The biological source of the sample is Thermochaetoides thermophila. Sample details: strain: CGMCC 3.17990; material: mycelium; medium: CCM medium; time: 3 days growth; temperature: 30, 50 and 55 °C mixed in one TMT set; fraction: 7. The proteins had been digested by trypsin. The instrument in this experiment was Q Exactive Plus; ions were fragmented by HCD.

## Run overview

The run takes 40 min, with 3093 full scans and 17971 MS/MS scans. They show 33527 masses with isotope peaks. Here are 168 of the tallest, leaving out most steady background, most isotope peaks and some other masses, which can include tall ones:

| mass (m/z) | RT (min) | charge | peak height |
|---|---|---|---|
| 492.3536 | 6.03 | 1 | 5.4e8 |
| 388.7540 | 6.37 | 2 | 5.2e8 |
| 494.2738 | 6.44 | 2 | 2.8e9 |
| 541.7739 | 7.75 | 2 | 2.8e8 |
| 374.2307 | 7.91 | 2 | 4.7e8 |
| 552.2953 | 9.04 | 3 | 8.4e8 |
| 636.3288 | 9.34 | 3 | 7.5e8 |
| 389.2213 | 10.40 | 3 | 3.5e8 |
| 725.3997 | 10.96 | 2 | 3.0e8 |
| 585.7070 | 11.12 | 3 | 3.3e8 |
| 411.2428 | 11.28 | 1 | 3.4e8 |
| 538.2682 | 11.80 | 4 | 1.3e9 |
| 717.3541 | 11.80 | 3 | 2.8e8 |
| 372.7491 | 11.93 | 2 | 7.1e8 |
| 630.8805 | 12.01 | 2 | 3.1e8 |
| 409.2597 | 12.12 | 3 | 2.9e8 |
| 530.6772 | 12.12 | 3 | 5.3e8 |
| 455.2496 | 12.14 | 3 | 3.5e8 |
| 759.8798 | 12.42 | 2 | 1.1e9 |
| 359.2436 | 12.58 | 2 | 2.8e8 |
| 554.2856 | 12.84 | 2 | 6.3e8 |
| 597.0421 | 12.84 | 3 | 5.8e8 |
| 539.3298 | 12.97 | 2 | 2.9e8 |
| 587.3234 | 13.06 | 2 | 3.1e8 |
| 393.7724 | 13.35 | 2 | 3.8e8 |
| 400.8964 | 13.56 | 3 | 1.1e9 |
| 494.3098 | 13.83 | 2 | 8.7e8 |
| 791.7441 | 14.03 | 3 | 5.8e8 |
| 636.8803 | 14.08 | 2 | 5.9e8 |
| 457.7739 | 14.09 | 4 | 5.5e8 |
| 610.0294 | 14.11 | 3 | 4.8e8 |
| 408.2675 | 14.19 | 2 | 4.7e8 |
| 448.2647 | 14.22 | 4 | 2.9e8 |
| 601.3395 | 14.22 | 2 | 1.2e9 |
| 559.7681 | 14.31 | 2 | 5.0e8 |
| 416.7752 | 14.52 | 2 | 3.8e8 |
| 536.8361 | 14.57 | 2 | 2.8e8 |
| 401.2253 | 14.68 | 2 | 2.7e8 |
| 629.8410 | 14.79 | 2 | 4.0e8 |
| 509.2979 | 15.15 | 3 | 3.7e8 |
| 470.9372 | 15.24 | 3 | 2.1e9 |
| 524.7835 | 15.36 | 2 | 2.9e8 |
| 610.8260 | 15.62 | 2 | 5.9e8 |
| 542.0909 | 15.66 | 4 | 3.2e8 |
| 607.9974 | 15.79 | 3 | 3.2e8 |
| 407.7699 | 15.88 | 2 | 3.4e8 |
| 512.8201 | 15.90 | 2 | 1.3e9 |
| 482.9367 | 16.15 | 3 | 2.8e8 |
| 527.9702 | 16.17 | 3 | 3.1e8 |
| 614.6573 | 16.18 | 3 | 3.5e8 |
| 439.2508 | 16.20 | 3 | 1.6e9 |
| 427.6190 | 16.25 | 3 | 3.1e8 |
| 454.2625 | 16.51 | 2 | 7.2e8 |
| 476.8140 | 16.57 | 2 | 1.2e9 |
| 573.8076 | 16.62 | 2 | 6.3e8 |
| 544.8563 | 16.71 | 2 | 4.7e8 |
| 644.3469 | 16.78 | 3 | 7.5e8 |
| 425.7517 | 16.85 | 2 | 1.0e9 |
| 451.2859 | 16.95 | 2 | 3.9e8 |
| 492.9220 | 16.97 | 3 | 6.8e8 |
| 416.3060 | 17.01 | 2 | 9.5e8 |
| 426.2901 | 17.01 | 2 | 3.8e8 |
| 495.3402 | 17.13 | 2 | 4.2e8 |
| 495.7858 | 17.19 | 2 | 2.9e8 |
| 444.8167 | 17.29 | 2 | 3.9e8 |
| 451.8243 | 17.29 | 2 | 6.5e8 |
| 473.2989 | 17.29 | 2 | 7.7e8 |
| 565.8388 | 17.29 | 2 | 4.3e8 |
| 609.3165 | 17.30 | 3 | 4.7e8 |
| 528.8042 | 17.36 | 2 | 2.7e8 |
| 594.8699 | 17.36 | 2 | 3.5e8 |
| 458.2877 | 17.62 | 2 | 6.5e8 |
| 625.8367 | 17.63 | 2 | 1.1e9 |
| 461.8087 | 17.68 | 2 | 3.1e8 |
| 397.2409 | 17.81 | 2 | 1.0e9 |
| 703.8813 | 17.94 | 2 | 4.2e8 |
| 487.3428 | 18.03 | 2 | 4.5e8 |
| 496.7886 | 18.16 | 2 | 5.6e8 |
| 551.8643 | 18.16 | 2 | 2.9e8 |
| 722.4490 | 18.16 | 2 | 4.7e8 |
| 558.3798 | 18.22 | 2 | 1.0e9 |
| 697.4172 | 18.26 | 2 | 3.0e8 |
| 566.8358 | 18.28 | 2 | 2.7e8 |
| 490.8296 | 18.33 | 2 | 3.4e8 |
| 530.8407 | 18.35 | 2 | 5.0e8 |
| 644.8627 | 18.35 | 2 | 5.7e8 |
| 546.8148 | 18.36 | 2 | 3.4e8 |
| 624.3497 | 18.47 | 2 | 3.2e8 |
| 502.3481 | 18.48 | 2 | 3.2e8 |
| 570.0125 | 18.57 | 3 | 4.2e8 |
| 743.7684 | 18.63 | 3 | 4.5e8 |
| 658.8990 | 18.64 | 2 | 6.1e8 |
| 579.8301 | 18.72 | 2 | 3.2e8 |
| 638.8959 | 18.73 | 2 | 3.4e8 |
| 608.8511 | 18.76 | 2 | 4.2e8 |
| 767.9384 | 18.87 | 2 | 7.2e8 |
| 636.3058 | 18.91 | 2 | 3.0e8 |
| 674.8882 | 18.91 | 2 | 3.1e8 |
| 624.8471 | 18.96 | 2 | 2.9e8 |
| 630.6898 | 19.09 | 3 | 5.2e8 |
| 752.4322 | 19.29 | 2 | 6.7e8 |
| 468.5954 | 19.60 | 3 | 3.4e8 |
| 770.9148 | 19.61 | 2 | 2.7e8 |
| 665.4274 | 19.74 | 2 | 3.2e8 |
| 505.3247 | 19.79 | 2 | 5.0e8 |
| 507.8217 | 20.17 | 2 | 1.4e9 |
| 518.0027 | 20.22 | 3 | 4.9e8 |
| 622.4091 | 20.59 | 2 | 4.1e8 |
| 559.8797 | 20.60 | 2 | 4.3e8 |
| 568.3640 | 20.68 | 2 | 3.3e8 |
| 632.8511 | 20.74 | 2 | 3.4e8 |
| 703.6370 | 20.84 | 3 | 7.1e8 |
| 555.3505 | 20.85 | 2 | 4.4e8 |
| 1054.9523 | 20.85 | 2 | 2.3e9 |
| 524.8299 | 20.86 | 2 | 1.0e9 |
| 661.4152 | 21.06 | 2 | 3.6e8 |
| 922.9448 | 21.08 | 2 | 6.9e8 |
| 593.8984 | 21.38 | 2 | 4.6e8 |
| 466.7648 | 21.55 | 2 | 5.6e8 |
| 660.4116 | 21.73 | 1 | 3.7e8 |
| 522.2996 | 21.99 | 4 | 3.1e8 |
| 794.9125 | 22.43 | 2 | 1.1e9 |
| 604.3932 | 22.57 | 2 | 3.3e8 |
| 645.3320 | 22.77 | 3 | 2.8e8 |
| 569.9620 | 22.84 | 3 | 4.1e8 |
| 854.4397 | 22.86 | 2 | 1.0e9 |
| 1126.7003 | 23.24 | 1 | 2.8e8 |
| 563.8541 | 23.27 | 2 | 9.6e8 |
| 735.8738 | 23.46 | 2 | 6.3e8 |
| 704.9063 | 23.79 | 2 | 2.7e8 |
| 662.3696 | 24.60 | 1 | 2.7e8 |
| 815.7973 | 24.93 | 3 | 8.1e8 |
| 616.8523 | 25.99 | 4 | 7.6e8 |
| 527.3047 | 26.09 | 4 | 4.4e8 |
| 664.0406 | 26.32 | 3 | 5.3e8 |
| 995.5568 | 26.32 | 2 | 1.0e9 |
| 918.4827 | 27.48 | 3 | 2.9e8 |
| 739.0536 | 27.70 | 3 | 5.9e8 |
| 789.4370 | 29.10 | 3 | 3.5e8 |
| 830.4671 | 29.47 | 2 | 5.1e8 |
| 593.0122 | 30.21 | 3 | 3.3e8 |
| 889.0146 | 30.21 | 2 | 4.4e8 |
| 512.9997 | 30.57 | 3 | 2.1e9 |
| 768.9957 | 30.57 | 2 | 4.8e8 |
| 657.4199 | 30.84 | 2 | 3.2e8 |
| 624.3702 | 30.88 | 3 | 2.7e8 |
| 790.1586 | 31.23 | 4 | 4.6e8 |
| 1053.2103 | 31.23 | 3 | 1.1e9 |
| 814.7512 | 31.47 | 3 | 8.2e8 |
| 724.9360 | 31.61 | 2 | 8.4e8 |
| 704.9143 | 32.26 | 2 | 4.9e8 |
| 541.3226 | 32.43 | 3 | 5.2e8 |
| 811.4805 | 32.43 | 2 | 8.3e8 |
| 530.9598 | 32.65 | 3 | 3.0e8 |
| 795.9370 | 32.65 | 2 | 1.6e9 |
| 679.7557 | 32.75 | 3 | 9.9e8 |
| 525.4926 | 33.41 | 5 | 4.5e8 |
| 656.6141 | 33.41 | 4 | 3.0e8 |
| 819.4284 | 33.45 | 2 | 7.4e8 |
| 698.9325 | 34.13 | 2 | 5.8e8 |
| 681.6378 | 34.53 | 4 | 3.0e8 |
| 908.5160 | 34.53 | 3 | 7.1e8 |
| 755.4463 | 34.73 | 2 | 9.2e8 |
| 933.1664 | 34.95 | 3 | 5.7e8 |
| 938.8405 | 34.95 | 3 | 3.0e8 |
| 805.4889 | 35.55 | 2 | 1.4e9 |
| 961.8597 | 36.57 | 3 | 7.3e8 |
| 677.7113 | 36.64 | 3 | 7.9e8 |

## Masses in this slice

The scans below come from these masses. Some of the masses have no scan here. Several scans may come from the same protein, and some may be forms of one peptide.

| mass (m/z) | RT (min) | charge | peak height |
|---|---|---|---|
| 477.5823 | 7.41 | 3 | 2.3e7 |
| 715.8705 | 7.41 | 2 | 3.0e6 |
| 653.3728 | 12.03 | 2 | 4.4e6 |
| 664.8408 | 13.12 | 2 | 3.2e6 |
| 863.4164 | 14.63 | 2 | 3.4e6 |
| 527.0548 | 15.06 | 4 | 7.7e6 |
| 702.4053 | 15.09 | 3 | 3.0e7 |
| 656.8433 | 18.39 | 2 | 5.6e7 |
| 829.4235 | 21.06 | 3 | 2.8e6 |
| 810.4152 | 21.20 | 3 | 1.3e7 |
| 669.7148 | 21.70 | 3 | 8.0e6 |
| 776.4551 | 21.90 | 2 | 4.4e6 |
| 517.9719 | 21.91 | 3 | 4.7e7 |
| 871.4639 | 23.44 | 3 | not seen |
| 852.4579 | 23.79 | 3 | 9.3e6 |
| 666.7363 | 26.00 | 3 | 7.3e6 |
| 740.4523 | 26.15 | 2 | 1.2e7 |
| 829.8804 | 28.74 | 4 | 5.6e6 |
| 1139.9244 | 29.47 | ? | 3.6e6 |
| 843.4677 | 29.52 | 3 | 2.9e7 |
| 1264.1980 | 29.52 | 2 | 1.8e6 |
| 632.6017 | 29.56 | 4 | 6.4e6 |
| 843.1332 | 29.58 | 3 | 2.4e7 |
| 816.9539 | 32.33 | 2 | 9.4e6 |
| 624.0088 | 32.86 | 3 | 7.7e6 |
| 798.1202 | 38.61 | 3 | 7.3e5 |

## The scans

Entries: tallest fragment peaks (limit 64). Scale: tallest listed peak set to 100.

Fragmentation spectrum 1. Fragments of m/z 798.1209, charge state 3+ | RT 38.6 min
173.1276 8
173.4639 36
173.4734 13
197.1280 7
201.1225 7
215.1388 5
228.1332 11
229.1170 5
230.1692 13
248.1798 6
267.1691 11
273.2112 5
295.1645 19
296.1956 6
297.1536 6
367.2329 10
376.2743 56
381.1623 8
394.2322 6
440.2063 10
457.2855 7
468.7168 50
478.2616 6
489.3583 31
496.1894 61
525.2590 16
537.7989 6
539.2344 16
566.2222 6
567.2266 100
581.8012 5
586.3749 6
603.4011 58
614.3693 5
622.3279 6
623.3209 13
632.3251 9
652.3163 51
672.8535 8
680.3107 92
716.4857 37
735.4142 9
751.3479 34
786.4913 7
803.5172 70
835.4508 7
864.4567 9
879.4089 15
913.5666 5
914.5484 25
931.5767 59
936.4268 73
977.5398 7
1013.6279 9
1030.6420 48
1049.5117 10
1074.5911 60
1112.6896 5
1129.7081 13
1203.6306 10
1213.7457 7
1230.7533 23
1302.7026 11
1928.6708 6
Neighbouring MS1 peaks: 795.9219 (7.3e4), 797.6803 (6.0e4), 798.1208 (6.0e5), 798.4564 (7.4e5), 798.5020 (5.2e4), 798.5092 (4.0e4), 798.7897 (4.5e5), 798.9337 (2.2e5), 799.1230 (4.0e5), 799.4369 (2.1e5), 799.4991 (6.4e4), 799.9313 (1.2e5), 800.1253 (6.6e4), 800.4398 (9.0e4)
Ranked matches:
1) [TMT6plex]-C[Trioxidation]DAIAQGLITVVQSLNLK[TMT6plex] (high)
Peak annotations:
* 376.2743 = y1
* 489.3583 = y2
* 603.4011 = y3
* 716.4857 = y4
* 803.5172 = y5
* 931.5767 = y6
* 1030.6420 = y7
* 1129.7081 = y8
* 1230.7533 = y9
* 913.5666 = y15²⁺
* 381.1623 = b1
* 496.1894 = b2
* 567.2266 = b3
* 680.3107 = b4
* 751.3479 = b5
* 879.4089 = b6
* 936.4268 = b7
* 1049.5117 = b8
* 586.3749 = y3-NH3
* 786.4913 = y5-NH3
* 914.5484 = y6-NH3
* 457.2855 = y6-H2O²⁺
* 1112.6896 = y8-NH3
* 539.2344 = a3
* 652.3163 = a4
* 173.1276 = int TV-CO
* 197.1280 = int IT-H2O
* 201.1225 = int TV
* 215.1388 = int IT
* 228.1332 = int VQ
* 230.1692 = whole tag

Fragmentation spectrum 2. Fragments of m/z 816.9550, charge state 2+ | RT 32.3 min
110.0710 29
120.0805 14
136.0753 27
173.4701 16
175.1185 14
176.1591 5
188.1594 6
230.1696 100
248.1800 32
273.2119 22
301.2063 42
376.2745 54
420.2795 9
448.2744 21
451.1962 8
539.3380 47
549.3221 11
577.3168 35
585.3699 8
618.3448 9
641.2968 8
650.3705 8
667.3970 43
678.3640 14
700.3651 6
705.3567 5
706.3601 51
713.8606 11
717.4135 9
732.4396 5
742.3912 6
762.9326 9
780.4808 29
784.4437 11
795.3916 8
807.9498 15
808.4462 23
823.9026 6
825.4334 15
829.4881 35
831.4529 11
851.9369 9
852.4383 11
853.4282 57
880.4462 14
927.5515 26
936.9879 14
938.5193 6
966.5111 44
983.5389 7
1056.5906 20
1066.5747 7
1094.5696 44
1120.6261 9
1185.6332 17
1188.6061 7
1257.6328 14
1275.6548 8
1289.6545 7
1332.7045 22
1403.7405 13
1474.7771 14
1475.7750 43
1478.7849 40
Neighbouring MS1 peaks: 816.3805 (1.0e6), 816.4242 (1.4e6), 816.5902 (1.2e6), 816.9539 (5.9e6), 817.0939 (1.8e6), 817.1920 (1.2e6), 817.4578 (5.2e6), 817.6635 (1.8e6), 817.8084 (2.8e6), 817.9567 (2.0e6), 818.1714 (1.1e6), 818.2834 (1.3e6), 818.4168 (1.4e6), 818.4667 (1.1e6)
Ranked matches:
1) [TMT6plex]-AFEEFLQYK[TMT6plex] (very high)
Peak annotations:
* 376.2745 = y1
* 539.3380 = y2
* 667.3970 = y3
* 780.4808 = y4
* 927.5515 = y5
* 1056.5906 = y6
* 1185.6332 = y7
* 1332.7045 = y8
* 301.2063 = b1
* 448.2744 = b2
* 577.3168 = b3
* 706.3601 = b4
* 853.4282 = b5
* 966.5111 = b6
* 1094.5696 = b7
* 1257.6328 = b8
* 650.3705 = y3-NH3
* 273.2119 = a1
* 420.2795 = a2
* 549.3221 = a3
* 678.3640 = a4
* 825.4334 = a5
* 938.5193 = a6
* 1066.5747 = a7
* 807.9498 = parent-H2O²⁺
* 808.4462 = parent-NH3²⁺
* 120.0805 = immonium F
* 136.0753 = immonium Y
* 230.1696 = whole tag

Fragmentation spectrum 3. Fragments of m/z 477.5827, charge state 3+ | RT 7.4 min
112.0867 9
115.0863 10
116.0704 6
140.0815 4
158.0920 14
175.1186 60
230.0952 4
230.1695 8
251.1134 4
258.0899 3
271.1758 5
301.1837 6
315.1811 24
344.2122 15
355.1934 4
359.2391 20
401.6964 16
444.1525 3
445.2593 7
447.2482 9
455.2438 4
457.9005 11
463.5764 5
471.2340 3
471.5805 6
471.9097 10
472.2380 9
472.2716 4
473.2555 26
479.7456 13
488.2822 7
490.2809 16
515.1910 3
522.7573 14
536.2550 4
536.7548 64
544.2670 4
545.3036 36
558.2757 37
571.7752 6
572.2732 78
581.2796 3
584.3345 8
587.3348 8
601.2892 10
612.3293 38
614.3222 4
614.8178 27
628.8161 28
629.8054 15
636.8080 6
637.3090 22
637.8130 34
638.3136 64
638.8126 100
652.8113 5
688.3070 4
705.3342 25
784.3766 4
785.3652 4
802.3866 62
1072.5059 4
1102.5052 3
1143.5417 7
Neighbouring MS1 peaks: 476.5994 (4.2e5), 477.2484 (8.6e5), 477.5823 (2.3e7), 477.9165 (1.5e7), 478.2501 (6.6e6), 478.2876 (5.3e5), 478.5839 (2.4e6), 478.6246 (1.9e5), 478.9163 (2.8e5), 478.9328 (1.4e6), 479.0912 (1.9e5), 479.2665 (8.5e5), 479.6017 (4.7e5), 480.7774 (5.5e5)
Ranked matches:
1) [TMT6plex]-NERPC[Carbamidomethyl]GEAIR (very high)
Peak annotations:
* 175.1186 = y1
* 359.2391 = y3
* 488.2822 = y4
* 545.3036 = y5
* 705.3342 = y6
* 802.3866 = y7
* 401.6964 = y7²⁺
* 479.7456 = y8²⁺
* 544.2670 = y9²⁺
* 344.2122 = b1
* 473.2555 = b2
* 315.1811 = b3²⁺
* 472.2380 = b6²⁺
* 1072.5059 = b7
* 536.7548 = b7²⁺
* 1143.5417 = b8
* 572.2732 = b8²⁺
* 628.8161 = b9²⁺
* 158.0920 = y1-NH3
* 271.1758 = y2-NH3
* 688.3070 = y6-NH3
* 784.3766 = y7-H2O
* 785.3652 = y7-NH3
* 471.2340 = y8-NH3²⁺
* 455.2438 = b2-H2O
* 612.3293 = b3-NH3
* 355.1934 = b4-NH3²⁺
* 445.2593 = a2
* 471.5805 = parent-H2O³⁺
* 471.9097 = parent-NH3³⁺
* 230.0952 = int PC[Carbamidomethyl]-CO
* 258.0899 = int PC[Carbamidomethyl]
* 444.1525 = int PC[Carbamidomethyl]GE
* 515.1910 = int PC[Carbamidomethyl]GEA
* 112.0867 = immonium R-NH3
* 230.1695 = whole tag

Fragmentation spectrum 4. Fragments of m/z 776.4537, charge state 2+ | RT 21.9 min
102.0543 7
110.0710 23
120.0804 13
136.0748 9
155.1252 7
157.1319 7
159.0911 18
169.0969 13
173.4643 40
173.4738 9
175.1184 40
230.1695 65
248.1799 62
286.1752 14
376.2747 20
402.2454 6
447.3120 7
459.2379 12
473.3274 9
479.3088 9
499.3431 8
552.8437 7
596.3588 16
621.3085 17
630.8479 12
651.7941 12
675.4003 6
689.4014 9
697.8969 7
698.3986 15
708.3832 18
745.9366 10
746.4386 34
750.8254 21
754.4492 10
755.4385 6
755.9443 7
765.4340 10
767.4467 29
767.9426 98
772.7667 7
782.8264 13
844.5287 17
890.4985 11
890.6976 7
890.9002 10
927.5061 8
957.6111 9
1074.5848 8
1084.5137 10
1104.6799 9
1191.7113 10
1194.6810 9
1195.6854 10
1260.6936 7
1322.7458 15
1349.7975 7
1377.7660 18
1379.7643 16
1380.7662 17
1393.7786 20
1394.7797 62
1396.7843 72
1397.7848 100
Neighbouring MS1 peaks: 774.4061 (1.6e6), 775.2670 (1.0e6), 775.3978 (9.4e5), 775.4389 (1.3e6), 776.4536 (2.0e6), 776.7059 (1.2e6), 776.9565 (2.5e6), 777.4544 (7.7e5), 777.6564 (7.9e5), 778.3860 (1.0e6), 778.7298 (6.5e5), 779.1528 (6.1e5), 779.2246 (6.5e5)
Ranked matches:
1) [TMT6plex]-QK[TMT6plex]EIFSWR (very high)
Peak annotations:
* 175.1184 = y1
* 708.3832 = y5
* 1194.6810 = y7
* 844.5287 = b3
* 957.6111 = b4
* 479.3088 = b4²⁺
* 1104.6799 = b5
* 552.8437 = b5²⁺
* 1191.7113 = b6
* 596.3588 = b6²⁺
* 689.4014 = b7²⁺
* 767.4467 = parent-H2O²⁺
* 767.9426 = parent-NH3²⁺
* 102.0543 = immonium E
* 120.0804 = immonium F
* 159.0911 = immonium W
* 230.1695 = whole tag
* 1195.6854 = y7 M+1

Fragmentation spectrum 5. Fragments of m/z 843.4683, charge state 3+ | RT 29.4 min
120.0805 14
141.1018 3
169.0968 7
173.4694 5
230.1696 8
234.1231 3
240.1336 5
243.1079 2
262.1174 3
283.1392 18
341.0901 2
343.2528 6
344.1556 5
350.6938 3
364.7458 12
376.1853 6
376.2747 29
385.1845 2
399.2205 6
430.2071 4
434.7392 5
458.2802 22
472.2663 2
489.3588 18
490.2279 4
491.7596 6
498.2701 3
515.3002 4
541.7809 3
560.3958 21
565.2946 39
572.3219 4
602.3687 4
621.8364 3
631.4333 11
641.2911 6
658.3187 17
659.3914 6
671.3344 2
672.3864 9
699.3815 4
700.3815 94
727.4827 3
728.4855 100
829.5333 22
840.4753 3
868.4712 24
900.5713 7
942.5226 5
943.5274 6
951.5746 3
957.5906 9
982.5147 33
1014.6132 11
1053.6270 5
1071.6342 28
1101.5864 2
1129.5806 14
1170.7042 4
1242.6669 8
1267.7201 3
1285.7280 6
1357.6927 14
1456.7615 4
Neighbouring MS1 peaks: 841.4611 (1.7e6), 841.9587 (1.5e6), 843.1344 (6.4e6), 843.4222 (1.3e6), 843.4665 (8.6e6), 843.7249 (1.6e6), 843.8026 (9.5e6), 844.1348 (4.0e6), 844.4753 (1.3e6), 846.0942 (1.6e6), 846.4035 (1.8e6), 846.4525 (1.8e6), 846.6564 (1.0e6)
Ranked matches:
1) [TMT6plex]-LN[Deamidated]GGQPANFLDVGGGATPAAIK[TMT6plex] at M+1 (high)
Peak annotations:
* 376.2747 = y1
* 489.3588 = y2
* 560.3958 = y3
* 631.4333 = y4
* 728.4855 = y5
* 364.7458 = y5²⁺
* 829.5333 = y6
* 900.5713 = y7
* 957.5906 = y8
* 1014.6132 = y9
* 1071.6342 = y10
* 1170.7042 = y11
* 1285.7280 = y12
* 343.2528 = b1
* 458.2802 = b2
* 515.3002 = b3
* 572.3219 = b4
* 700.3815 = b5
* 868.4712 = b7
* 982.5147 = b8
* 1129.5806 = b9
* 1242.6669 = b10
* 1357.6927 = b11
* 1456.7615 = b12
* 1053.6270 = y10-H2O
* 1267.7201 = y12-H2O
* 498.2701 = b3-NH3
* 672.3864 = a5
* 840.4753 = a7
* 1101.5864 = a9
* 141.1018 = int PA-CO
* 169.0968 = int PA
* 234.1231 = int NF-CO
* 240.1336 = int PAA
* 243.1079 = int GGQ
* 262.1174 = int NF
* 283.1392 = int GQP
* 376.1853 = int FLD
* 430.2071 = int PANF
* 490.2279 = int NFLD
* 658.3187 = int PANFLD
* 120.0805 = immonium F
* 230.1696 = whole tag

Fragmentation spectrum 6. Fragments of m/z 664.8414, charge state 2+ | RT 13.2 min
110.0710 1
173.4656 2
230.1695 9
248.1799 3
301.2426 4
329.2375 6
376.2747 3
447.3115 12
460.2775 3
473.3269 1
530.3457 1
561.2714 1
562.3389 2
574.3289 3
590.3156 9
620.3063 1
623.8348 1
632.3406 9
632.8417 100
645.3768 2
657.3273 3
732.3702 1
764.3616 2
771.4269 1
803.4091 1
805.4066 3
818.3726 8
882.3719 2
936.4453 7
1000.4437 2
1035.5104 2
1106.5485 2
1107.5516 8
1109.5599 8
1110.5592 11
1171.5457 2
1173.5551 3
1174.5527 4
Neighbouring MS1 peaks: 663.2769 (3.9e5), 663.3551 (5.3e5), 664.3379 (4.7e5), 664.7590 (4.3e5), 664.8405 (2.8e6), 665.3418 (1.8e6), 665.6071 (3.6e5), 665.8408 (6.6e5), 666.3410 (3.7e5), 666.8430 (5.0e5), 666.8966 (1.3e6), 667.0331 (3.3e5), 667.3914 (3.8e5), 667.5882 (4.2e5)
Ranked matches:
1) [TMT6plex]-VMC[Carbamidomethyl]M[Oxidation]DAK[TMT6plex] (high)
Peak annotations:
* 376.2747 = y1
* 447.3115 = y2
* 562.3389 = y3
* 1000.4437 = y6
* 329.2375 = b1
* 460.2775 = b2
* 620.3063 = b3
* 882.3719 = b5
* 645.3768 = y4-CH4SO
* 805.4066 = y5-CH4SO
* 936.4453 = y6-CH4SO
* 818.3726 = b5-CH4SO
* 301.2426 = a1
* 632.8417 = parent-CH4SO²⁺
* 230.1695 = whole tag

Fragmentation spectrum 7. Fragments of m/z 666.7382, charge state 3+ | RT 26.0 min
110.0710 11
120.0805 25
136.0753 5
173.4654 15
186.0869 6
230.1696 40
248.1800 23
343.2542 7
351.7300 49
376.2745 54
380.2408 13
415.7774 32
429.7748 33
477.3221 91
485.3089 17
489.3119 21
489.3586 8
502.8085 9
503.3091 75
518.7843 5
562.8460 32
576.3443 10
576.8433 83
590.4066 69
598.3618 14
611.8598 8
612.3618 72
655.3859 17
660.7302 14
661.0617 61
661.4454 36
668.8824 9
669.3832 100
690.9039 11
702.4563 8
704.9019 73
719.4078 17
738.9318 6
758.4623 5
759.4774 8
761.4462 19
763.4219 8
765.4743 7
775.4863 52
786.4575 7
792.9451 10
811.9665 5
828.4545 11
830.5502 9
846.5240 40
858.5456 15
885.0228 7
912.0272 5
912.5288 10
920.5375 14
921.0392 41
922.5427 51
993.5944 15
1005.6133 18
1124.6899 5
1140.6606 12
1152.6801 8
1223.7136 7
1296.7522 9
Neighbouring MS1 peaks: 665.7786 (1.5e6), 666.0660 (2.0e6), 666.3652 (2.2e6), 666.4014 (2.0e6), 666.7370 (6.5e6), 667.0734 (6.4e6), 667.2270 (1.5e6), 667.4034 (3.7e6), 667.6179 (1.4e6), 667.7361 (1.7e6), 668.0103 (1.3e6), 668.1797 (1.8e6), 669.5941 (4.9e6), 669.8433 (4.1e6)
Ranked matches:
1) [TMT6plex]-K[TMT6plex]DGVFFANALTK[TMT6plex] (very high)
Peak annotations:
* 376.2745 = y1
* 477.3221 = y2
* 590.4066 = y3
* 661.4454 = y4
* 775.4863 = y5
* 846.5240 = y6
* 993.5944 = y7
* 1140.6606 = y8
* 1296.7522 = y10
* 702.4563 = b2
* 351.7300 = b2²⁺
* 759.4774 = b3
* 380.2408 = b3²⁺
* 858.5456 = b4
* 429.7748 = b4²⁺
* 1005.6133 = b5
* 503.3091 = b5²⁺
* 1152.6801 = b6
* 576.8433 = b6²⁺
* 1223.7136 = b7
* 612.3618 = b7²⁺
* 669.3832 = b8²⁺
* 704.9019 = b9²⁺
* 761.4462 = b10²⁺
* 811.9665 = b11²⁺
* 758.4623 = y5-NH3
* 611.8598 = y9-NH3²⁺
* 830.5502 = a4
* 1124.6899 = a6
* 660.7302 = parent-H2O³⁺
* 661.0617 = parent-NH3³⁺
* 186.0869 = int AN
* 120.0805 = immonium F
* 230.1696 = whole tag

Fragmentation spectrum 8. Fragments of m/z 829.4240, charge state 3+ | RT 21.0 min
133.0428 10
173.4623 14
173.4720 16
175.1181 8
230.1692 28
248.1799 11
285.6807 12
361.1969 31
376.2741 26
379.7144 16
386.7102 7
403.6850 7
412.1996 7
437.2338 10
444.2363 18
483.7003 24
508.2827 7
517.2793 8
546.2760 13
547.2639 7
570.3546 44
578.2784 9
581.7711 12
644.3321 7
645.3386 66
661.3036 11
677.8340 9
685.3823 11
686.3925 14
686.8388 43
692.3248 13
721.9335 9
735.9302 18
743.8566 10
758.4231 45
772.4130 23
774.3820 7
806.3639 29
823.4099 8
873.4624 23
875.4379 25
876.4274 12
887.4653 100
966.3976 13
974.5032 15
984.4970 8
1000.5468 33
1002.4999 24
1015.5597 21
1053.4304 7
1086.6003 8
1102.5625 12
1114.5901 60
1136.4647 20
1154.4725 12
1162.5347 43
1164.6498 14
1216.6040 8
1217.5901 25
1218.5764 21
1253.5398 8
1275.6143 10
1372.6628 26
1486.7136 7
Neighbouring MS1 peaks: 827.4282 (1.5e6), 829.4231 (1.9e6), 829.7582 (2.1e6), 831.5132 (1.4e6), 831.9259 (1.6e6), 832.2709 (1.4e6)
Ranked matches:
1) [TMT6plex]-DATQIEINPLC[Carbamidomethyl]ETSDH[Carbamidomethyl]K[TMT6plex] (high)
Peak annotations:
* 376.2741 = y1
* 570.3546 = y2
* 285.6807 = y2²⁺
* 685.3823 = y3
* 772.4130 = y4
* 386.7102 = y4²⁺
* 873.4624 = y5
* 437.2338 = y5²⁺
* 1002.4999 = y6
* 1162.5347 = y7
* 581.7711 = y7²⁺
* 1275.6143 = y8
* 1372.6628 = y9
* 686.8388 = y9²⁺
* 1486.7136 = y10
* 743.8566 = y10²⁺
* 517.2793 = b3
* 645.3386 = b4
* 758.4231 = b5
* 887.4653 = b6
* 1000.5468 = b7
* 1114.5901 = b8
* 984.4970 = y6-H2O
* 677.8340 = y9-H2O²⁺
* 1086.6003 = a8
* 133.0428 = immonium C(cam)
* 230.1692 = whole tag

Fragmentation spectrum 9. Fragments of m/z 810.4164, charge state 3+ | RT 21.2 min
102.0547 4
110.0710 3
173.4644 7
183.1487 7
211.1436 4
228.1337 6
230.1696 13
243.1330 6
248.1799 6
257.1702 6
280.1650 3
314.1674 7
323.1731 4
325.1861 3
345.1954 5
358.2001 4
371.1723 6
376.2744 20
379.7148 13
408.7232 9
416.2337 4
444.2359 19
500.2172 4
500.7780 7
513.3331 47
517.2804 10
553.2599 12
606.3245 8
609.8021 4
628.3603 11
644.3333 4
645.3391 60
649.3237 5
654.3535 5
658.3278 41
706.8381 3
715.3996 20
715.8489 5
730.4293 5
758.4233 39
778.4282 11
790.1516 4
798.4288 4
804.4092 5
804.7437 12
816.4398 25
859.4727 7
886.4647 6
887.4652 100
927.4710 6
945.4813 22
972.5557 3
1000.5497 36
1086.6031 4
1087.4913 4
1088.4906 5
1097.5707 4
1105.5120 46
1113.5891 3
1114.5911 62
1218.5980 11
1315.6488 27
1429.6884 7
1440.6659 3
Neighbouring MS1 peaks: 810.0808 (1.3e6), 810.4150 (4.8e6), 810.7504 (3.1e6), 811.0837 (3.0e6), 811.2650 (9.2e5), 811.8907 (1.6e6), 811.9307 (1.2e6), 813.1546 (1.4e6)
Against scan 8, the neutral mass is about 57.02 Da lighter. Recurring here: scan 8's b3, b4, b5, b6, b7, b8 and y1. Shifted by that mass, divided by the ion's charge: that scan's y2 to 513.3331, y2²⁺ to 257.1702, y3 to 628.3603, y4²⁺ to 358.2001, y5 to 816.4398.
Ranked matches:
1) [TMT6plex]-DATQIEINPLC[Carbamidomethyl]ETSDHK[TMT6plex] (very high)
Peak annotations:
* 376.2744 = y1
* 513.3331 = y2
* 257.1702 = y2²⁺
* 628.3603 = y3
* 358.2001 = y4²⁺
* 816.4398 = y5
* 408.7232 = y5²⁺
* 945.4813 = y6
* 1105.5120 = y7
* 553.2599 = y7²⁺
* 1218.5980 = y8
* 609.8021 = y8²⁺
* 1315.6488 = y9
* 658.3278 = y9²⁺
* 1429.6884 = y10
* 345.1954 = b1
* 416.2337 = b2
* 517.2804 = b3
* 645.3391 = b4
* 758.4233 = b5
* 887.4652 = b6
* 1000.5497 = b7
* 1114.5911 = b8
* 798.4288 = y5-H2O
* 927.4710 = y6-H2O
* 1088.4906 = y7-NH3
* 649.3237 = y9-H2O²⁺
* 706.8381 = y10-NH3²⁺
* 1097.5707 = b8-NH3
* 730.4293 = a5
* 859.4727 = a6
* 972.5557 = a7
* 1086.6031 = a8
* 804.4092 = parent-H2O³⁺
* 804.7437 = parent-NH3³⁺
* 183.1487 = int PL-CO
* 211.1436 = int PL
* 228.1337 = int IN
* 243.1330 = int IE
* 325.1861 = int INP
* 371.1723 = int PLC[Carbamidomethyl]
* 500.2172 = int PLC[Carbamidomethyl]E
* 102.0547 = immonium E
* 110.0710 = immonium H
* 230.1696 = whole tag

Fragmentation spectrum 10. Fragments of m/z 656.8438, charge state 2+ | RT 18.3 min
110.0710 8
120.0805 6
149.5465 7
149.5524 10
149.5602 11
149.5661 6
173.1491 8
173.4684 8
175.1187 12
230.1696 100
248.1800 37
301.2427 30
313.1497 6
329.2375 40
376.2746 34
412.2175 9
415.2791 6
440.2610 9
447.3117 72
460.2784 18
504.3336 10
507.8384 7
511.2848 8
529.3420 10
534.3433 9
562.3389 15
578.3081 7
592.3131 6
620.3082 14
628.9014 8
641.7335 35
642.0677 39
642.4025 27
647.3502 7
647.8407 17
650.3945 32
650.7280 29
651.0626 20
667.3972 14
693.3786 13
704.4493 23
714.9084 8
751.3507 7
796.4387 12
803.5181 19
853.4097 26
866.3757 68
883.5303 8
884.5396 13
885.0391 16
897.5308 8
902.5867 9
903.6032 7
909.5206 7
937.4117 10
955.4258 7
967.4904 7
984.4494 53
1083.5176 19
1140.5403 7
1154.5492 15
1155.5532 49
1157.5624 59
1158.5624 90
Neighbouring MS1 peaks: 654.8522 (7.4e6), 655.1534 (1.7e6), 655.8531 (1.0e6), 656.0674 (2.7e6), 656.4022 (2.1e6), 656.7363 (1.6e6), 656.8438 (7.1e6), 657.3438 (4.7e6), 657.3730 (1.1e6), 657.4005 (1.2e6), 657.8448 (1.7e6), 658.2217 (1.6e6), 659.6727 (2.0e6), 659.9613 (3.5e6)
Relative to scan 6, the neutral mass is about 16.00 Da lighter. The peaks in common include scan 6's b1, b2, b3, y1, y2 and y3. Shifted by that mass: that scan's b5 to 866.3757, y6 to 984.4494.
Ranked matches:
1) [TMT6plex]-VMC[Carbamidomethyl]MDAK[TMT6plex] (very high)
Peak annotations:
* 376.2746 = y1
* 447.3117 = y2
* 562.3389 = y3
* 693.3786 = y4
* 853.4097 = y5
* 984.4494 = y6
* 329.2375 = b1
* 460.2784 = b2
* 620.3082 = b3
* 751.3507 = b4
* 866.3757 = b5
* 937.4117 = b6
* 301.2427 = a1
* 592.3131 = a3
* 647.8407 = parent-H2O²⁺
* 230.1696 = whole tag

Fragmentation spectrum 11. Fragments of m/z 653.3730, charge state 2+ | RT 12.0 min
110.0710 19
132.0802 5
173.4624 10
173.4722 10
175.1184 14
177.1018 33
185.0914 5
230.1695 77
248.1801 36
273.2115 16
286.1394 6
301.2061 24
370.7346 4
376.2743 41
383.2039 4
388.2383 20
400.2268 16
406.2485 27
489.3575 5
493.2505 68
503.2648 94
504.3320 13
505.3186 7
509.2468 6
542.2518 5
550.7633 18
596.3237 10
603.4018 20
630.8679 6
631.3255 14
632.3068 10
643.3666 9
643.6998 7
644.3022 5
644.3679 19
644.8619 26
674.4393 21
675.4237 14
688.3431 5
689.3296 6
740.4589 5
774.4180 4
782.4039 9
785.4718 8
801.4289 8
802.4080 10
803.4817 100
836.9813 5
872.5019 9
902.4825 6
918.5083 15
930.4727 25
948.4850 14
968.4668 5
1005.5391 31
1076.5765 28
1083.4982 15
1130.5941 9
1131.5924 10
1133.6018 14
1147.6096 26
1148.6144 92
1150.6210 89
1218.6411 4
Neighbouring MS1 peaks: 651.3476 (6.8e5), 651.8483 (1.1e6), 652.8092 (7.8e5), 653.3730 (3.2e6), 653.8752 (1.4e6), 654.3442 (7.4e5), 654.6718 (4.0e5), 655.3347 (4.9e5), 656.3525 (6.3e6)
Ranked matches: no peptide assigned

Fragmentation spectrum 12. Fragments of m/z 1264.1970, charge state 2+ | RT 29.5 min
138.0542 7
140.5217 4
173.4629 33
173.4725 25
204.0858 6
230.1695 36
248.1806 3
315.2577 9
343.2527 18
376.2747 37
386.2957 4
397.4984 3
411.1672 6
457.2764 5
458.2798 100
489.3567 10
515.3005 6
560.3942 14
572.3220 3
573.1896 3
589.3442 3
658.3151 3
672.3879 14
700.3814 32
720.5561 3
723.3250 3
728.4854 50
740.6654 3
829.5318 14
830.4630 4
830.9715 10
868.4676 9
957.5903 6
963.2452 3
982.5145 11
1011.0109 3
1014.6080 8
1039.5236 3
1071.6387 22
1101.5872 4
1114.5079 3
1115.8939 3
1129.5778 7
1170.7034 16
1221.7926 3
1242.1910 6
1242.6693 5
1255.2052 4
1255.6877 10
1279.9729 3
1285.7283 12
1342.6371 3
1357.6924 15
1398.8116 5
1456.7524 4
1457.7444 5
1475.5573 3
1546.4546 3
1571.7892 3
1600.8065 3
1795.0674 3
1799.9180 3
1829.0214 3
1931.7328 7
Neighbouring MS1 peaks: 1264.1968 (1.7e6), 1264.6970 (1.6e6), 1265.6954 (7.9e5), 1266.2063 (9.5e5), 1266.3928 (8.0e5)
Ranked matches:
1) [TMT6plex]-LN[Deamidated]GGQPANFLDVGGGATPAAIK[TMT6plex] (very high)
Peak annotations:
* 376.2747 = y1
* 489.3567 = y2
* 560.3942 = y3
* 728.4854 = y5
* 829.5318 = y6
* 957.5903 = y8
* 1014.6080 = y9
* 1071.6387 = y10
* 1170.7034 = y11
* 1285.7283 = y12
* 1398.8116 = y13
* 830.4630 = y15²⁺
* 343.2527 = b1
* 458.2798 = b2
* 515.3005 = b3
* 572.3220 = b4
* 700.3814 = b5
* 868.4676 = b7
* 982.5145 = b8
* 1129.5778 = b9
* 1242.6693 = b10
* 1357.6924 = b11
* 1456.7524 = b12
* 1799.9180 = b17
* 315.2577 = a1
* 672.3879 = a5
* 1101.5872 = a9
* 1255.6877 = parent-NH3²⁺
* 658.3151 = int PANFLD
* 230.1695 = whole tag
* 1457.7444 = b12 M+1

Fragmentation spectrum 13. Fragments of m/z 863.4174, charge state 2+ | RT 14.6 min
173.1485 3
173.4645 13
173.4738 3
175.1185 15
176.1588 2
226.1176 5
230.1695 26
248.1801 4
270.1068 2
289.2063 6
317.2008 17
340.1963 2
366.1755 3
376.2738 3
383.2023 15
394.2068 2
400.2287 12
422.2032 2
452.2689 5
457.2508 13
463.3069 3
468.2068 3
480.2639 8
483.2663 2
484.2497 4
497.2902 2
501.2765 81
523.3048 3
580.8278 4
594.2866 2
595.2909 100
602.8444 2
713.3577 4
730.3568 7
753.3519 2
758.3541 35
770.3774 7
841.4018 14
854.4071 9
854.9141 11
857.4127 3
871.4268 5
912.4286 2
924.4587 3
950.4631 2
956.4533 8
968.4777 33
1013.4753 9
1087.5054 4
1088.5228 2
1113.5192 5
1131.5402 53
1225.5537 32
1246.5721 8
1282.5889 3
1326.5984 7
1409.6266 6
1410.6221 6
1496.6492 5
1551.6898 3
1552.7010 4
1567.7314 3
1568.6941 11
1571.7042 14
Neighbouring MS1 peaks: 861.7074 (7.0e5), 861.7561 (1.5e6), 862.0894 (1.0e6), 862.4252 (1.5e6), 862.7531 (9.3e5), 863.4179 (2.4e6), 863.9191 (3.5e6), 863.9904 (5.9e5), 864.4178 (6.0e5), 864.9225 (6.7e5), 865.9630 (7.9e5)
Ranked matches:
1) [TMT6plex]-SYDYPTGPDTPQR (very high)
Peak annotations:
* 175.1185 = y1
* 400.2287 = y3
* 501.2765 = y4
* 713.3577 = y6
* 770.3774 = y7
* 871.4268 = y8
* 968.4777 = y9
* 1131.5402 = y10
* 1246.5721 = y11
* 1409.6266 = y12
* 317.2008 = b1
* 480.2639 = b2
* 595.2909 = b3
* 758.3541 = b4
* 956.4533 = b6
* 1013.4753 = b7
* 1225.5537 = b9
* 1326.5984 = b10
* 383.2023 = y3-NH3
* 483.2663 = y4-H2O
* 484.2497 = y4-NH3
* 753.3519 = y7-NH3
* 950.4631 = y9-H2O
* 1113.5192 = y10-H2O
* 289.2063 = a1
* 452.2689 = a2
* 730.3568 = a4
* 854.4071 = parent-H2O²⁺
* 226.1176 = int PQ
* 270.1068 = int GPD
* 468.2068 = int PTGPD
* 230.1695 = whole tag
* 854.9141 = parent-H2O²⁺ M+1
* 1410.6221 = y12 M+1

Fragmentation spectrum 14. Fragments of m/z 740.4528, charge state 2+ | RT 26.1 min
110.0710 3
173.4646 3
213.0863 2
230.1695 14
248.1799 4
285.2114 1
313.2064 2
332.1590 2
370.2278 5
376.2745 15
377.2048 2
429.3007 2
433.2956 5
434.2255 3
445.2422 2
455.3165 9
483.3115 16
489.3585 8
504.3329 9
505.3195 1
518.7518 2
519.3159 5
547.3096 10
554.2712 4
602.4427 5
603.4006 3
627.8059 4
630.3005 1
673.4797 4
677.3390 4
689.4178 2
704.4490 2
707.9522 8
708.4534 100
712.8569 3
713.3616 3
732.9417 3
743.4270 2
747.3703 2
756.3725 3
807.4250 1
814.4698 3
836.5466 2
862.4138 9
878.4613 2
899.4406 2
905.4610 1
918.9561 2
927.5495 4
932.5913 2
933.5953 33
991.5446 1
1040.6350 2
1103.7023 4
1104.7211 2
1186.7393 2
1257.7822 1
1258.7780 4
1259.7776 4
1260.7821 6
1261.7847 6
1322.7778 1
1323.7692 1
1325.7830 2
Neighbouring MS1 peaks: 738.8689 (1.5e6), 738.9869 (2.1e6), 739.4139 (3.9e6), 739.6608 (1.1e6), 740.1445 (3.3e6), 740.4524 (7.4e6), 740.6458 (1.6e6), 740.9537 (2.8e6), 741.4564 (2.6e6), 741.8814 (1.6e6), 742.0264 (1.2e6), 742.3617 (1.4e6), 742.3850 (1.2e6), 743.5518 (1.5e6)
Ranked matches:
1) [TMT6plex]-M[Oxidation]GIPYAIIK[TMT6plex] (very high)
Peak annotations:
* 376.2745 = y1
* 489.3585 = y2
* 602.4427 = y3
* 673.4797 = y4
* 836.5466 = y5
* 933.5953 = y6
* 1103.7023 = y8
* 377.2048 = b1
* 434.2255 = b2
* 547.3096 = b3
* 807.4250 = b5
* 878.4613 = b6
* 991.5446 = b7
* 370.2278 = b2-CH4SO
* 483.3115 = b3-CH4SO
* 743.4270 = b5-CH4SO
* 927.5495 = b7-CH4SO
* 1040.6350 = b8-CH4SO
* 519.3159 = a3
* 708.4534 = parent-CH4SO²⁺
* 332.1590 = int PYA
* 445.2422 = int IPYA
* 230.1695 = whole tag

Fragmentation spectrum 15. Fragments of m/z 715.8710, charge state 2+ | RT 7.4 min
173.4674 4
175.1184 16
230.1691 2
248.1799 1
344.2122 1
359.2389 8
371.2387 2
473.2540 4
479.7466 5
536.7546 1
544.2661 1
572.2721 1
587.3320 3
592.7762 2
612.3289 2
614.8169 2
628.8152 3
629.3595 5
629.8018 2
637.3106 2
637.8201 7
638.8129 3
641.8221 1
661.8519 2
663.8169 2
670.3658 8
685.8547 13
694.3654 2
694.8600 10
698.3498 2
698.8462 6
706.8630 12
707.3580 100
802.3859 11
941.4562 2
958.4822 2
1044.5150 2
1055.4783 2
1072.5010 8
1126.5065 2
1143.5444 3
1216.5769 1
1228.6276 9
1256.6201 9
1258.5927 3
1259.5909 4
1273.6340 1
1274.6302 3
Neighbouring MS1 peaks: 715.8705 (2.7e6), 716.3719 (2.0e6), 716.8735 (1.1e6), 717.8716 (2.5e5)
The same neutral mass as scan 3, in a different charge state and at about the same time. Shared peaks include that scan's b8, b8²⁺, b9²⁺, y1, y3, y7, y8²⁺ and y9²⁺.
Ranked matches:
1) [TMT6plex]-NERPC[Carbamidomethyl]GEAIR (very high)
Peak annotations:
* 175.1184 = y1
* 359.2389 = y3
* 802.3859 = y7
* 958.4822 = y8
* 479.7466 = y8²⁺
* 544.2661 = y9²⁺
* 344.2122 = b1
* 473.2540 = b2
* 629.3595 = b3
* 1072.5010 = b7
* 536.7546 = b7²⁺
* 1143.5444 = b8
* 572.2721 = b8²⁺
* 1256.6201 = b9
* 628.8152 = b9²⁺
* 941.4562 = y8-NH3
* 612.3289 = b3-NH3
* 1055.4783 = b7-NH3
* 1126.5065 = b8-NH3
* 1228.6276 = a9
* 706.8630 = parent-H2O²⁺
* 707.3580 = parent-NH3²⁺
* 230.1691 = whole tag

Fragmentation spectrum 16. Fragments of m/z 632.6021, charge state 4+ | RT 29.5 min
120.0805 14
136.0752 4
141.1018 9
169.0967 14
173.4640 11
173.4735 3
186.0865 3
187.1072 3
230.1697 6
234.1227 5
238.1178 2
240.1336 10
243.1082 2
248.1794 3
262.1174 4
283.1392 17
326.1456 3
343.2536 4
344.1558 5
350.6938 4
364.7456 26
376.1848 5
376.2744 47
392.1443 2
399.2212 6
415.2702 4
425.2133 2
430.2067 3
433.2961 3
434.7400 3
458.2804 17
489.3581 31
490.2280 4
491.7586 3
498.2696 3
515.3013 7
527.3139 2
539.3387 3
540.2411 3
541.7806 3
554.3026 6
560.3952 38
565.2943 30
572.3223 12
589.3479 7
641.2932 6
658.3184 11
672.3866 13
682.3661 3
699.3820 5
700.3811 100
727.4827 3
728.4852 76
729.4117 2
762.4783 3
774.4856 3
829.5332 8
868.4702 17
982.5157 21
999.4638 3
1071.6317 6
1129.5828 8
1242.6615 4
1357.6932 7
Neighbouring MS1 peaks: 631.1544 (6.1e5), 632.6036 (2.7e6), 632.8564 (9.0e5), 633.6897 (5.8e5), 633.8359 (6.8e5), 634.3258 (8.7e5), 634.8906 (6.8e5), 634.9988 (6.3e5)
Same neutral mass as scan 12, at another charge and at about the same time. Shared peaks include that scan's b10, b11, y1, y2, y3, y5, y6 and y10.
Ranked matches:
1) [TMT6plex]-LN[Deamidated]GGQPANFLDVGGGATPAAIK[TMT6plex] (very high)
Peak annotations:
* 376.2744 = y1
* 489.3581 = y2
* 560.3952 = y3
* 728.4852 = y5
* 364.7456 = y5²⁺
* 829.5332 = y6
* 415.2702 = y6²⁺
* 1071.6317 = y10
* 343.2536 = b1
* 458.2804 = b2
* 515.3013 = b3
* 572.3223 = b4
* 700.3811 = b5
* 868.4702 = b7
* 982.5157 = b8
* 1129.5828 = b9
* 1242.6615 = b10
* 1357.6932 = b11
* 527.3139 = y10-H2O²⁺
* 498.2696 = b3-NH3
* 682.3661 = b5-H2O
* 672.3866 = a5
* 141.1018 = int PA-CO
* 169.0967 = int PA
* 186.0865 = int GQ
* 234.1227 = int NF-CO
* 240.1336 = int PAA
* 243.1082 = int GGQ
* 262.1174 = int NF
* 283.1392 = int GQP
* 376.1848 = int FLD
* 430.2067 = int PANF
* 490.2280 = int NFLD
* 658.3184 = int PANFLD
* 120.0805 = immonium F
* 230.1697 = whole tag

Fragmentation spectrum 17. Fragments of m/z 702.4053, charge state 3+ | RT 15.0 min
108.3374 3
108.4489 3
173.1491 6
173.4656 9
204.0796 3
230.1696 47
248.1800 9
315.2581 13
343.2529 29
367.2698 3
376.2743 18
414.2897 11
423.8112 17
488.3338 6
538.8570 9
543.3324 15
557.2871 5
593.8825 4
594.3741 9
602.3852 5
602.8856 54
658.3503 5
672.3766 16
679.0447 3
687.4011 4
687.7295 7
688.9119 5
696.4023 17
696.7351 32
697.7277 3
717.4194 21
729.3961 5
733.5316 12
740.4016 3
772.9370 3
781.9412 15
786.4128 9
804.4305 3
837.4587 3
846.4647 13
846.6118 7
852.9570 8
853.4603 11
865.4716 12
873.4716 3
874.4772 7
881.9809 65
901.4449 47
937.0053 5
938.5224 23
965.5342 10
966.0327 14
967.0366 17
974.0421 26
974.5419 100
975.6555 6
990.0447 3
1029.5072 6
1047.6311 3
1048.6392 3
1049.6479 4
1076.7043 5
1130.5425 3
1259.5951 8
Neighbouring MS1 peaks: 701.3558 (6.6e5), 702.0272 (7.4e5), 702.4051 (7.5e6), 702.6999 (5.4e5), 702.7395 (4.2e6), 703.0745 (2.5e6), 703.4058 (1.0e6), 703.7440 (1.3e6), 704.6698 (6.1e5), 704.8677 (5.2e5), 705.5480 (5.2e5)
Ranked matches:
1) [TMT6plex]-IAEEGGDQTEIK[TMT6plex]K[TMT6plex] (very high)
Peak annotations:
* 376.2743 = y1
* 733.5316 = y2
* 367.2698 = y2²⁺
* 846.6118 = y3
* 423.8112 = y3²⁺
* 975.6555 = y4
* 488.3338 = y4²⁺
* 1076.7043 = y5
* 538.8570 = y5²⁺
* 602.8856 = y6²⁺
* 688.9119 = y8²⁺
* 717.4194 = y9²⁺
* 781.9412 = y10²⁺
* 846.4647 = y11²⁺
* 881.9809 = y12²⁺
* 343.2529 = b1
* 414.2897 = b2
* 543.3324 = b3
* 672.3766 = b4
* 729.3961 = b5
* 786.4128 = b6
* 901.4449 = b7
* 1029.5072 = b8
* 1130.5425 = b9
* 1259.5951 = b10
* 865.4716 = b12²⁺
* 593.8825 = y6-H2O²⁺
* 594.3741 = y6-NH3²⁺
* 772.9370 = y10-H2O²⁺
* 837.4587 = y11-H2O²⁺
* 873.4716 = y12-NH3²⁺
* 315.2581 = a1
* 696.4023 = parent-H2O³⁺
* 696.7351 = parent-NH3³⁺
* 230.1696 = whole tag

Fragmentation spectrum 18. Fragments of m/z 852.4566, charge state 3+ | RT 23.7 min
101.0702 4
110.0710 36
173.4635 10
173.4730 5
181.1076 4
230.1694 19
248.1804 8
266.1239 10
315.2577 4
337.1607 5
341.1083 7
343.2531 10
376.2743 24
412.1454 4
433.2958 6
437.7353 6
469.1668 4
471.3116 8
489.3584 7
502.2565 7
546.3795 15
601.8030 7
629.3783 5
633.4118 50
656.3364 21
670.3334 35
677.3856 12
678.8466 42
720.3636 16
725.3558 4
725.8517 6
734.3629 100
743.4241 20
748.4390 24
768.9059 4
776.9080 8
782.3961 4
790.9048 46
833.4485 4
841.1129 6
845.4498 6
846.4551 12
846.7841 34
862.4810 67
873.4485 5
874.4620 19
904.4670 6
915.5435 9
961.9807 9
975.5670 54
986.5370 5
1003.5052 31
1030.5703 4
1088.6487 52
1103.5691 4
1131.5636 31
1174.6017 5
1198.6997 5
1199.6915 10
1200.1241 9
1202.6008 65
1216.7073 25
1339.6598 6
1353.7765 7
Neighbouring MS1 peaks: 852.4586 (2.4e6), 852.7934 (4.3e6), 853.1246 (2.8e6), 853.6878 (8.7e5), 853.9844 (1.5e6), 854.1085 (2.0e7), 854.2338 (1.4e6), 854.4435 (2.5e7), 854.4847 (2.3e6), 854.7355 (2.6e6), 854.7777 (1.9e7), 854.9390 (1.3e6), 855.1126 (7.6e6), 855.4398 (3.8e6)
Ranked matches:
1) [TMT6plex]-LQGTNMEQAHQLINDSGLK[TMT6plex] (very high)
Peak annotations:
* 376.2743 = y1
* 489.3584 = y2
* 546.3795 = y3
* 633.4118 = y4
* 748.4390 = y5
* 862.4810 = y6
* 975.5670 = y7
* 1088.6487 = y8
* 1216.7073 = y9
* 1353.7765 = y10
* 677.3856 = y10²⁺
* 343.2531 = b1
* 471.3116 = b2
* 629.3783 = b4
* 743.4241 = b5
* 874.4620 = b6
* 1003.5052 = b7
* 1131.5636 = b8
* 1202.6008 = b9
* 1339.6598 = b10
* 670.3334 = b10²⁺
* 734.3629 = b11²⁺
* 790.9048 = b12²⁺
* 904.4670 = b14²⁺
* 961.9807 = b15²⁺
* 845.4498 = y6-NH3
* 1198.6997 = y9-H2O
* 725.3558 = b11-H2O²⁺
* 725.8517 = b11-NH3²⁺
* 782.3961 = b12-NH3²⁺
* 315.2577 = a1
* 1103.5691 = a8
* 1174.6017 = a9
* 846.4551 = parent-H2O³⁺
* 846.7841 = parent-NH3³⁺
* 266.1239 = int HQ
* 337.1607 = int QAH
* 101.0702 = immonium Q
* 110.0710 = immonium H
* 230.1694 = whole tag

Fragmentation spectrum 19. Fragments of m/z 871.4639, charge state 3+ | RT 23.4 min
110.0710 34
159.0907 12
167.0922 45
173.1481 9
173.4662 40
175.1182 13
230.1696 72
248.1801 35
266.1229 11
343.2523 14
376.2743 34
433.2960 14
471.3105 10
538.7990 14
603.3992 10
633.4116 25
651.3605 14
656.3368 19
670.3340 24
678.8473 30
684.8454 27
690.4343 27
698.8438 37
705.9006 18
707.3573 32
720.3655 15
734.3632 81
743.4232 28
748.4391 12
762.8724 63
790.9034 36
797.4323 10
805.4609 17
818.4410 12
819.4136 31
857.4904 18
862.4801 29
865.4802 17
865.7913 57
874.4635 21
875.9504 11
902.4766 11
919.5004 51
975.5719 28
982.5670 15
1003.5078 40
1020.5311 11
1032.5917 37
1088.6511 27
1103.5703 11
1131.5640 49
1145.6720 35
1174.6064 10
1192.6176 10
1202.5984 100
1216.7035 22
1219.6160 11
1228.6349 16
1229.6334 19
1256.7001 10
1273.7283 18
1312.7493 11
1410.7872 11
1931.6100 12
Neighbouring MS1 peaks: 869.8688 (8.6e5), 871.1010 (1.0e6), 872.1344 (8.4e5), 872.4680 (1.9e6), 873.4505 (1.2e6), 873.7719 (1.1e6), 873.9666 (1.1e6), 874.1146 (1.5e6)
Ranked matches: no confident match

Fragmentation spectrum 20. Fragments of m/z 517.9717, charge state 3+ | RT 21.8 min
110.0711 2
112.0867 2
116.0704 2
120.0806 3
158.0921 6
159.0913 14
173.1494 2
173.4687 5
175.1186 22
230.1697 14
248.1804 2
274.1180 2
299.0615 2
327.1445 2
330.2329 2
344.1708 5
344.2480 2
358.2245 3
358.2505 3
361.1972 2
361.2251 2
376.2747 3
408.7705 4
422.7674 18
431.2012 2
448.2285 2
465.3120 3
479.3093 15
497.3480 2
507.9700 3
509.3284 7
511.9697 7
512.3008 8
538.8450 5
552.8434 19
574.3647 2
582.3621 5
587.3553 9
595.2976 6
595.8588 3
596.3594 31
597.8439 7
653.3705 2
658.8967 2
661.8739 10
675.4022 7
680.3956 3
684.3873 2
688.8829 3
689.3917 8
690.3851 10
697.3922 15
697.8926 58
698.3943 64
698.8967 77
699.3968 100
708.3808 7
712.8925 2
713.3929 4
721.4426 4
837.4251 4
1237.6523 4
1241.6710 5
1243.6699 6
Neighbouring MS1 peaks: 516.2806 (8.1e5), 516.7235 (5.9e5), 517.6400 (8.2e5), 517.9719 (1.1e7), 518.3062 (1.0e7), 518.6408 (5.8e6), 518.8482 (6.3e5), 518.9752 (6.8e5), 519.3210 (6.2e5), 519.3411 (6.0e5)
Same neutral mass as scan 4, at another charge and at about the same time. The peaks in common include scan 4's b4²⁺, b5²⁺, b6²⁺, b7²⁺, y1 and y5.
Ranked matches:
1) [TMT6plex]-QK[TMT6plex]EIFSWR (very high)
Peak annotations:
* 175.1186 = y1
* 361.1972 = y2
* 448.2285 = y3
* 595.2976 = y4
* 708.3808 = y5
* 837.4251 = y6
* 597.8439 = y7²⁺
* 358.2245 = b1
* 358.2505 = b2²⁺
* 422.7674 = b3²⁺
* 479.3093 = b4²⁺
* 552.8434 = b5²⁺
* 596.3594 = b6²⁺
* 689.3917 = b7²⁺
* 158.0921 = y1-NH3
* 344.1708 = y2-NH3
* 431.2012 = y3-NH3
* 587.3553 = b6-H2O²⁺
* 680.3956 = b7-H2O²⁺
* 330.2329 = a1
* 511.9697 = parent-H2O³⁺
* 512.3008 = parent-NH3³⁺
* 112.0867 = immonium R-NH3
* 120.0806 = immonium F
* 159.0913 = immonium W
* 230.1697 = whole tag

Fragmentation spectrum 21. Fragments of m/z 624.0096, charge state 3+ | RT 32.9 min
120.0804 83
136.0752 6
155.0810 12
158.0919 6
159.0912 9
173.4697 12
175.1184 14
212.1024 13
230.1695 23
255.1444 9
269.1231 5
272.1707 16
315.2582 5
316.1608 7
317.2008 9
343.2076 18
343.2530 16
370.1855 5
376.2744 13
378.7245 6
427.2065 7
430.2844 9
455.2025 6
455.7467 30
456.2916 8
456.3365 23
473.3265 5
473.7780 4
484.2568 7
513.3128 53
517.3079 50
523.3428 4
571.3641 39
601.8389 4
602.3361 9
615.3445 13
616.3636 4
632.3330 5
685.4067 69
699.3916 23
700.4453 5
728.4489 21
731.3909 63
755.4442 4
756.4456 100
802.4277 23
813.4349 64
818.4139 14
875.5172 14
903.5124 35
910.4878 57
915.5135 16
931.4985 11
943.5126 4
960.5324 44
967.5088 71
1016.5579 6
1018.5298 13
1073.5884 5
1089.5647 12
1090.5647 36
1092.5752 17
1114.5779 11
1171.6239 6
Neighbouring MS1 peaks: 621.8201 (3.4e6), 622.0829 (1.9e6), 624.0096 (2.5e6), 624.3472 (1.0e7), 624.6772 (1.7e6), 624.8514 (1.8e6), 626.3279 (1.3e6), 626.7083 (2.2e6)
Ranked matches: not identified

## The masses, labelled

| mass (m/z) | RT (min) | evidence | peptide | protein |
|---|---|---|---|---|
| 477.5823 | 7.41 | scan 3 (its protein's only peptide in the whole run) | [TMT6plex]-NERPC[Carbamidomethyl]GEAIR | Aldo-keto reductase-like protein (G0SFR8) (rests on one peptide) |
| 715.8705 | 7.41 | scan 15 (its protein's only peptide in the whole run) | [TMT6plex]-NERPC[Carbamidomethyl]GEAIR | Aldo-keto reductase-like protein (G0SFR8) (rests on one peptide) |
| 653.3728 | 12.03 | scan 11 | not assigned | - |
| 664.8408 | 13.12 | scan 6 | [TMT6plex]-VMC[Carbamidomethyl]M[Oxidation]DAK[TMT6plex] | Succinate--CoA ligase [ADP-forming] subunit beta, mitochondrial (G0RY46) |
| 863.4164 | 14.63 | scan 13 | [TMT6plex]-SYDYPTGPDTPQR | Nudix hydrolase domain-containing protein (G0SFJ3) |
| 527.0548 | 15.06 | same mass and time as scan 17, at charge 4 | [TMT6plex]-IAEEGGDQTEIK[TMT6plex]K[TMT6plex] | Putative phosphatidylinositol transporter protein (G0S2K5) |
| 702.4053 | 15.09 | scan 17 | [TMT6plex]-IAEEGGDQTEIK[TMT6plex]K[TMT6plex] | Putative phosphatidylinositol transporter protein (G0S2K5) |
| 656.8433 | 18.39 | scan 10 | [TMT6plex]-VMC[Carbamidomethyl]MDAK[TMT6plex] | Succinate--CoA ligase [ADP-forming] subunit beta, mitochondrial (G0RY46) |
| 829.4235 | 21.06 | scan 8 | [TMT6plex]-DATQIEINPLC[Carbamidomethyl]ETSDH[Carbamidomethyl]K[TMT6plex] | Succinate--CoA ligase [ADP-forming] subunit beta, mitochondrial (G0RY46) |
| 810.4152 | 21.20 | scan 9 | [TMT6plex]-DATQIEINPLC[Carbamidomethyl]ETSDHK[TMT6plex] | Succinate--CoA ligase [ADP-forming] subunit beta, mitochondrial (G0RY46) |
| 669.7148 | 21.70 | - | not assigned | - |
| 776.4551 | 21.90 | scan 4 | [TMT6plex]-QK[TMT6plex]EIFSWR | Succinate--CoA ligase [ADP-forming] subunit beta, mitochondrial (G0RY46) |
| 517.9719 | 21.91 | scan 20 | [TMT6plex]-QK[TMT6plex]EIFSWR | Succinate--CoA ligase [ADP-forming] subunit beta, mitochondrial (G0RY46) |
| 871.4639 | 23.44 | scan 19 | not assigned | - |
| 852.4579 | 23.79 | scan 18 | [TMT6plex]-LQGTNMEQAHQLINDSGLK[TMT6plex] | Succinate--CoA ligase [ADP-forming] subunit beta, mitochondrial (G0RY46) |
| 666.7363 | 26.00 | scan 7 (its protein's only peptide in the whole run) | [TMT6plex]-K[TMT6plex]DGVFFANALTK[TMT6plex] | Conserved oligomeric Golgi complex subunit 4 (G0SCB4) (rests on one peptide) |
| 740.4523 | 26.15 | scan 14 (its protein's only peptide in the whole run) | [TMT6plex]-M[Oxidation]GIPYAIIK[TMT6plex] | 60S ribosomal protein L8 (G0SAJ9) (rests on one peptide) |
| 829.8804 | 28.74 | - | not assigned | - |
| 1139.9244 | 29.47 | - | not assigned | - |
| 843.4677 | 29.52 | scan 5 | [TMT6plex]-LN[Deamidated]GGQPANFLDVGGGATPAAIK[TMT6plex] at M+1 | Succinate--CoA ligase [ADP-forming] subunit beta, mitochondrial (G0RY46) |
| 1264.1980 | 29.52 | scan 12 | [TMT6plex]-LN[Deamidated]GGQPANFLDVGGGATPAAIK[TMT6plex] | Succinate--CoA ligase [ADP-forming] subunit beta, mitochondrial (G0RY46) |
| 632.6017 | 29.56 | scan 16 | [TMT6plex]-LN[Deamidated]GGQPANFLDVGGGATPAAIK[TMT6plex] | Succinate--CoA ligase [ADP-forming] subunit beta, mitochondrial (G0RY46) |
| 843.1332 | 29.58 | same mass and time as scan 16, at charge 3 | [TMT6plex]-LN[Deamidated]GGQPANFLDVGGGATPAAIK[TMT6plex] | Succinate--CoA ligase [ADP-forming] subunit beta, mitochondrial (G0RY46) |
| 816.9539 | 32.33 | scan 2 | [TMT6plex]-AFEEFLQYK[TMT6plex] | Nudix hydrolase domain-containing protein (G0SFJ3) |
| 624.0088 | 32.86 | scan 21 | not assigned | - |
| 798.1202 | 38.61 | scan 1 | [TMT6plex]-C[Trioxidation]DAIAQGLITVVQSLNLK[TMT6plex] | Succinate--CoA ligase [ADP-forming] subunit beta, mitochondrial (G0RY46) |

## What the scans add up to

- Scans 1, 4, 5, 6, 8, 9, 10, 12, 16, 18 and 20: 6 peptides of Succinate--CoA ligase [ADP-forming] subunit beta, mitochondrial (CTHT_0005390, G0RY46, Chaetomium thermophilum). These scans cover residues 678-701, 712-719, 764-785, 811-828 and 835-853 of its 890 residues.
- Scans 2 and 13: 2 peptides of Nudix hydrolase domain-containing protein (CTHT_0071040, G0SFJ3, Chaetomium thermophilum). These scans cover residues 86-94 and 366-378 of its 1180 residues.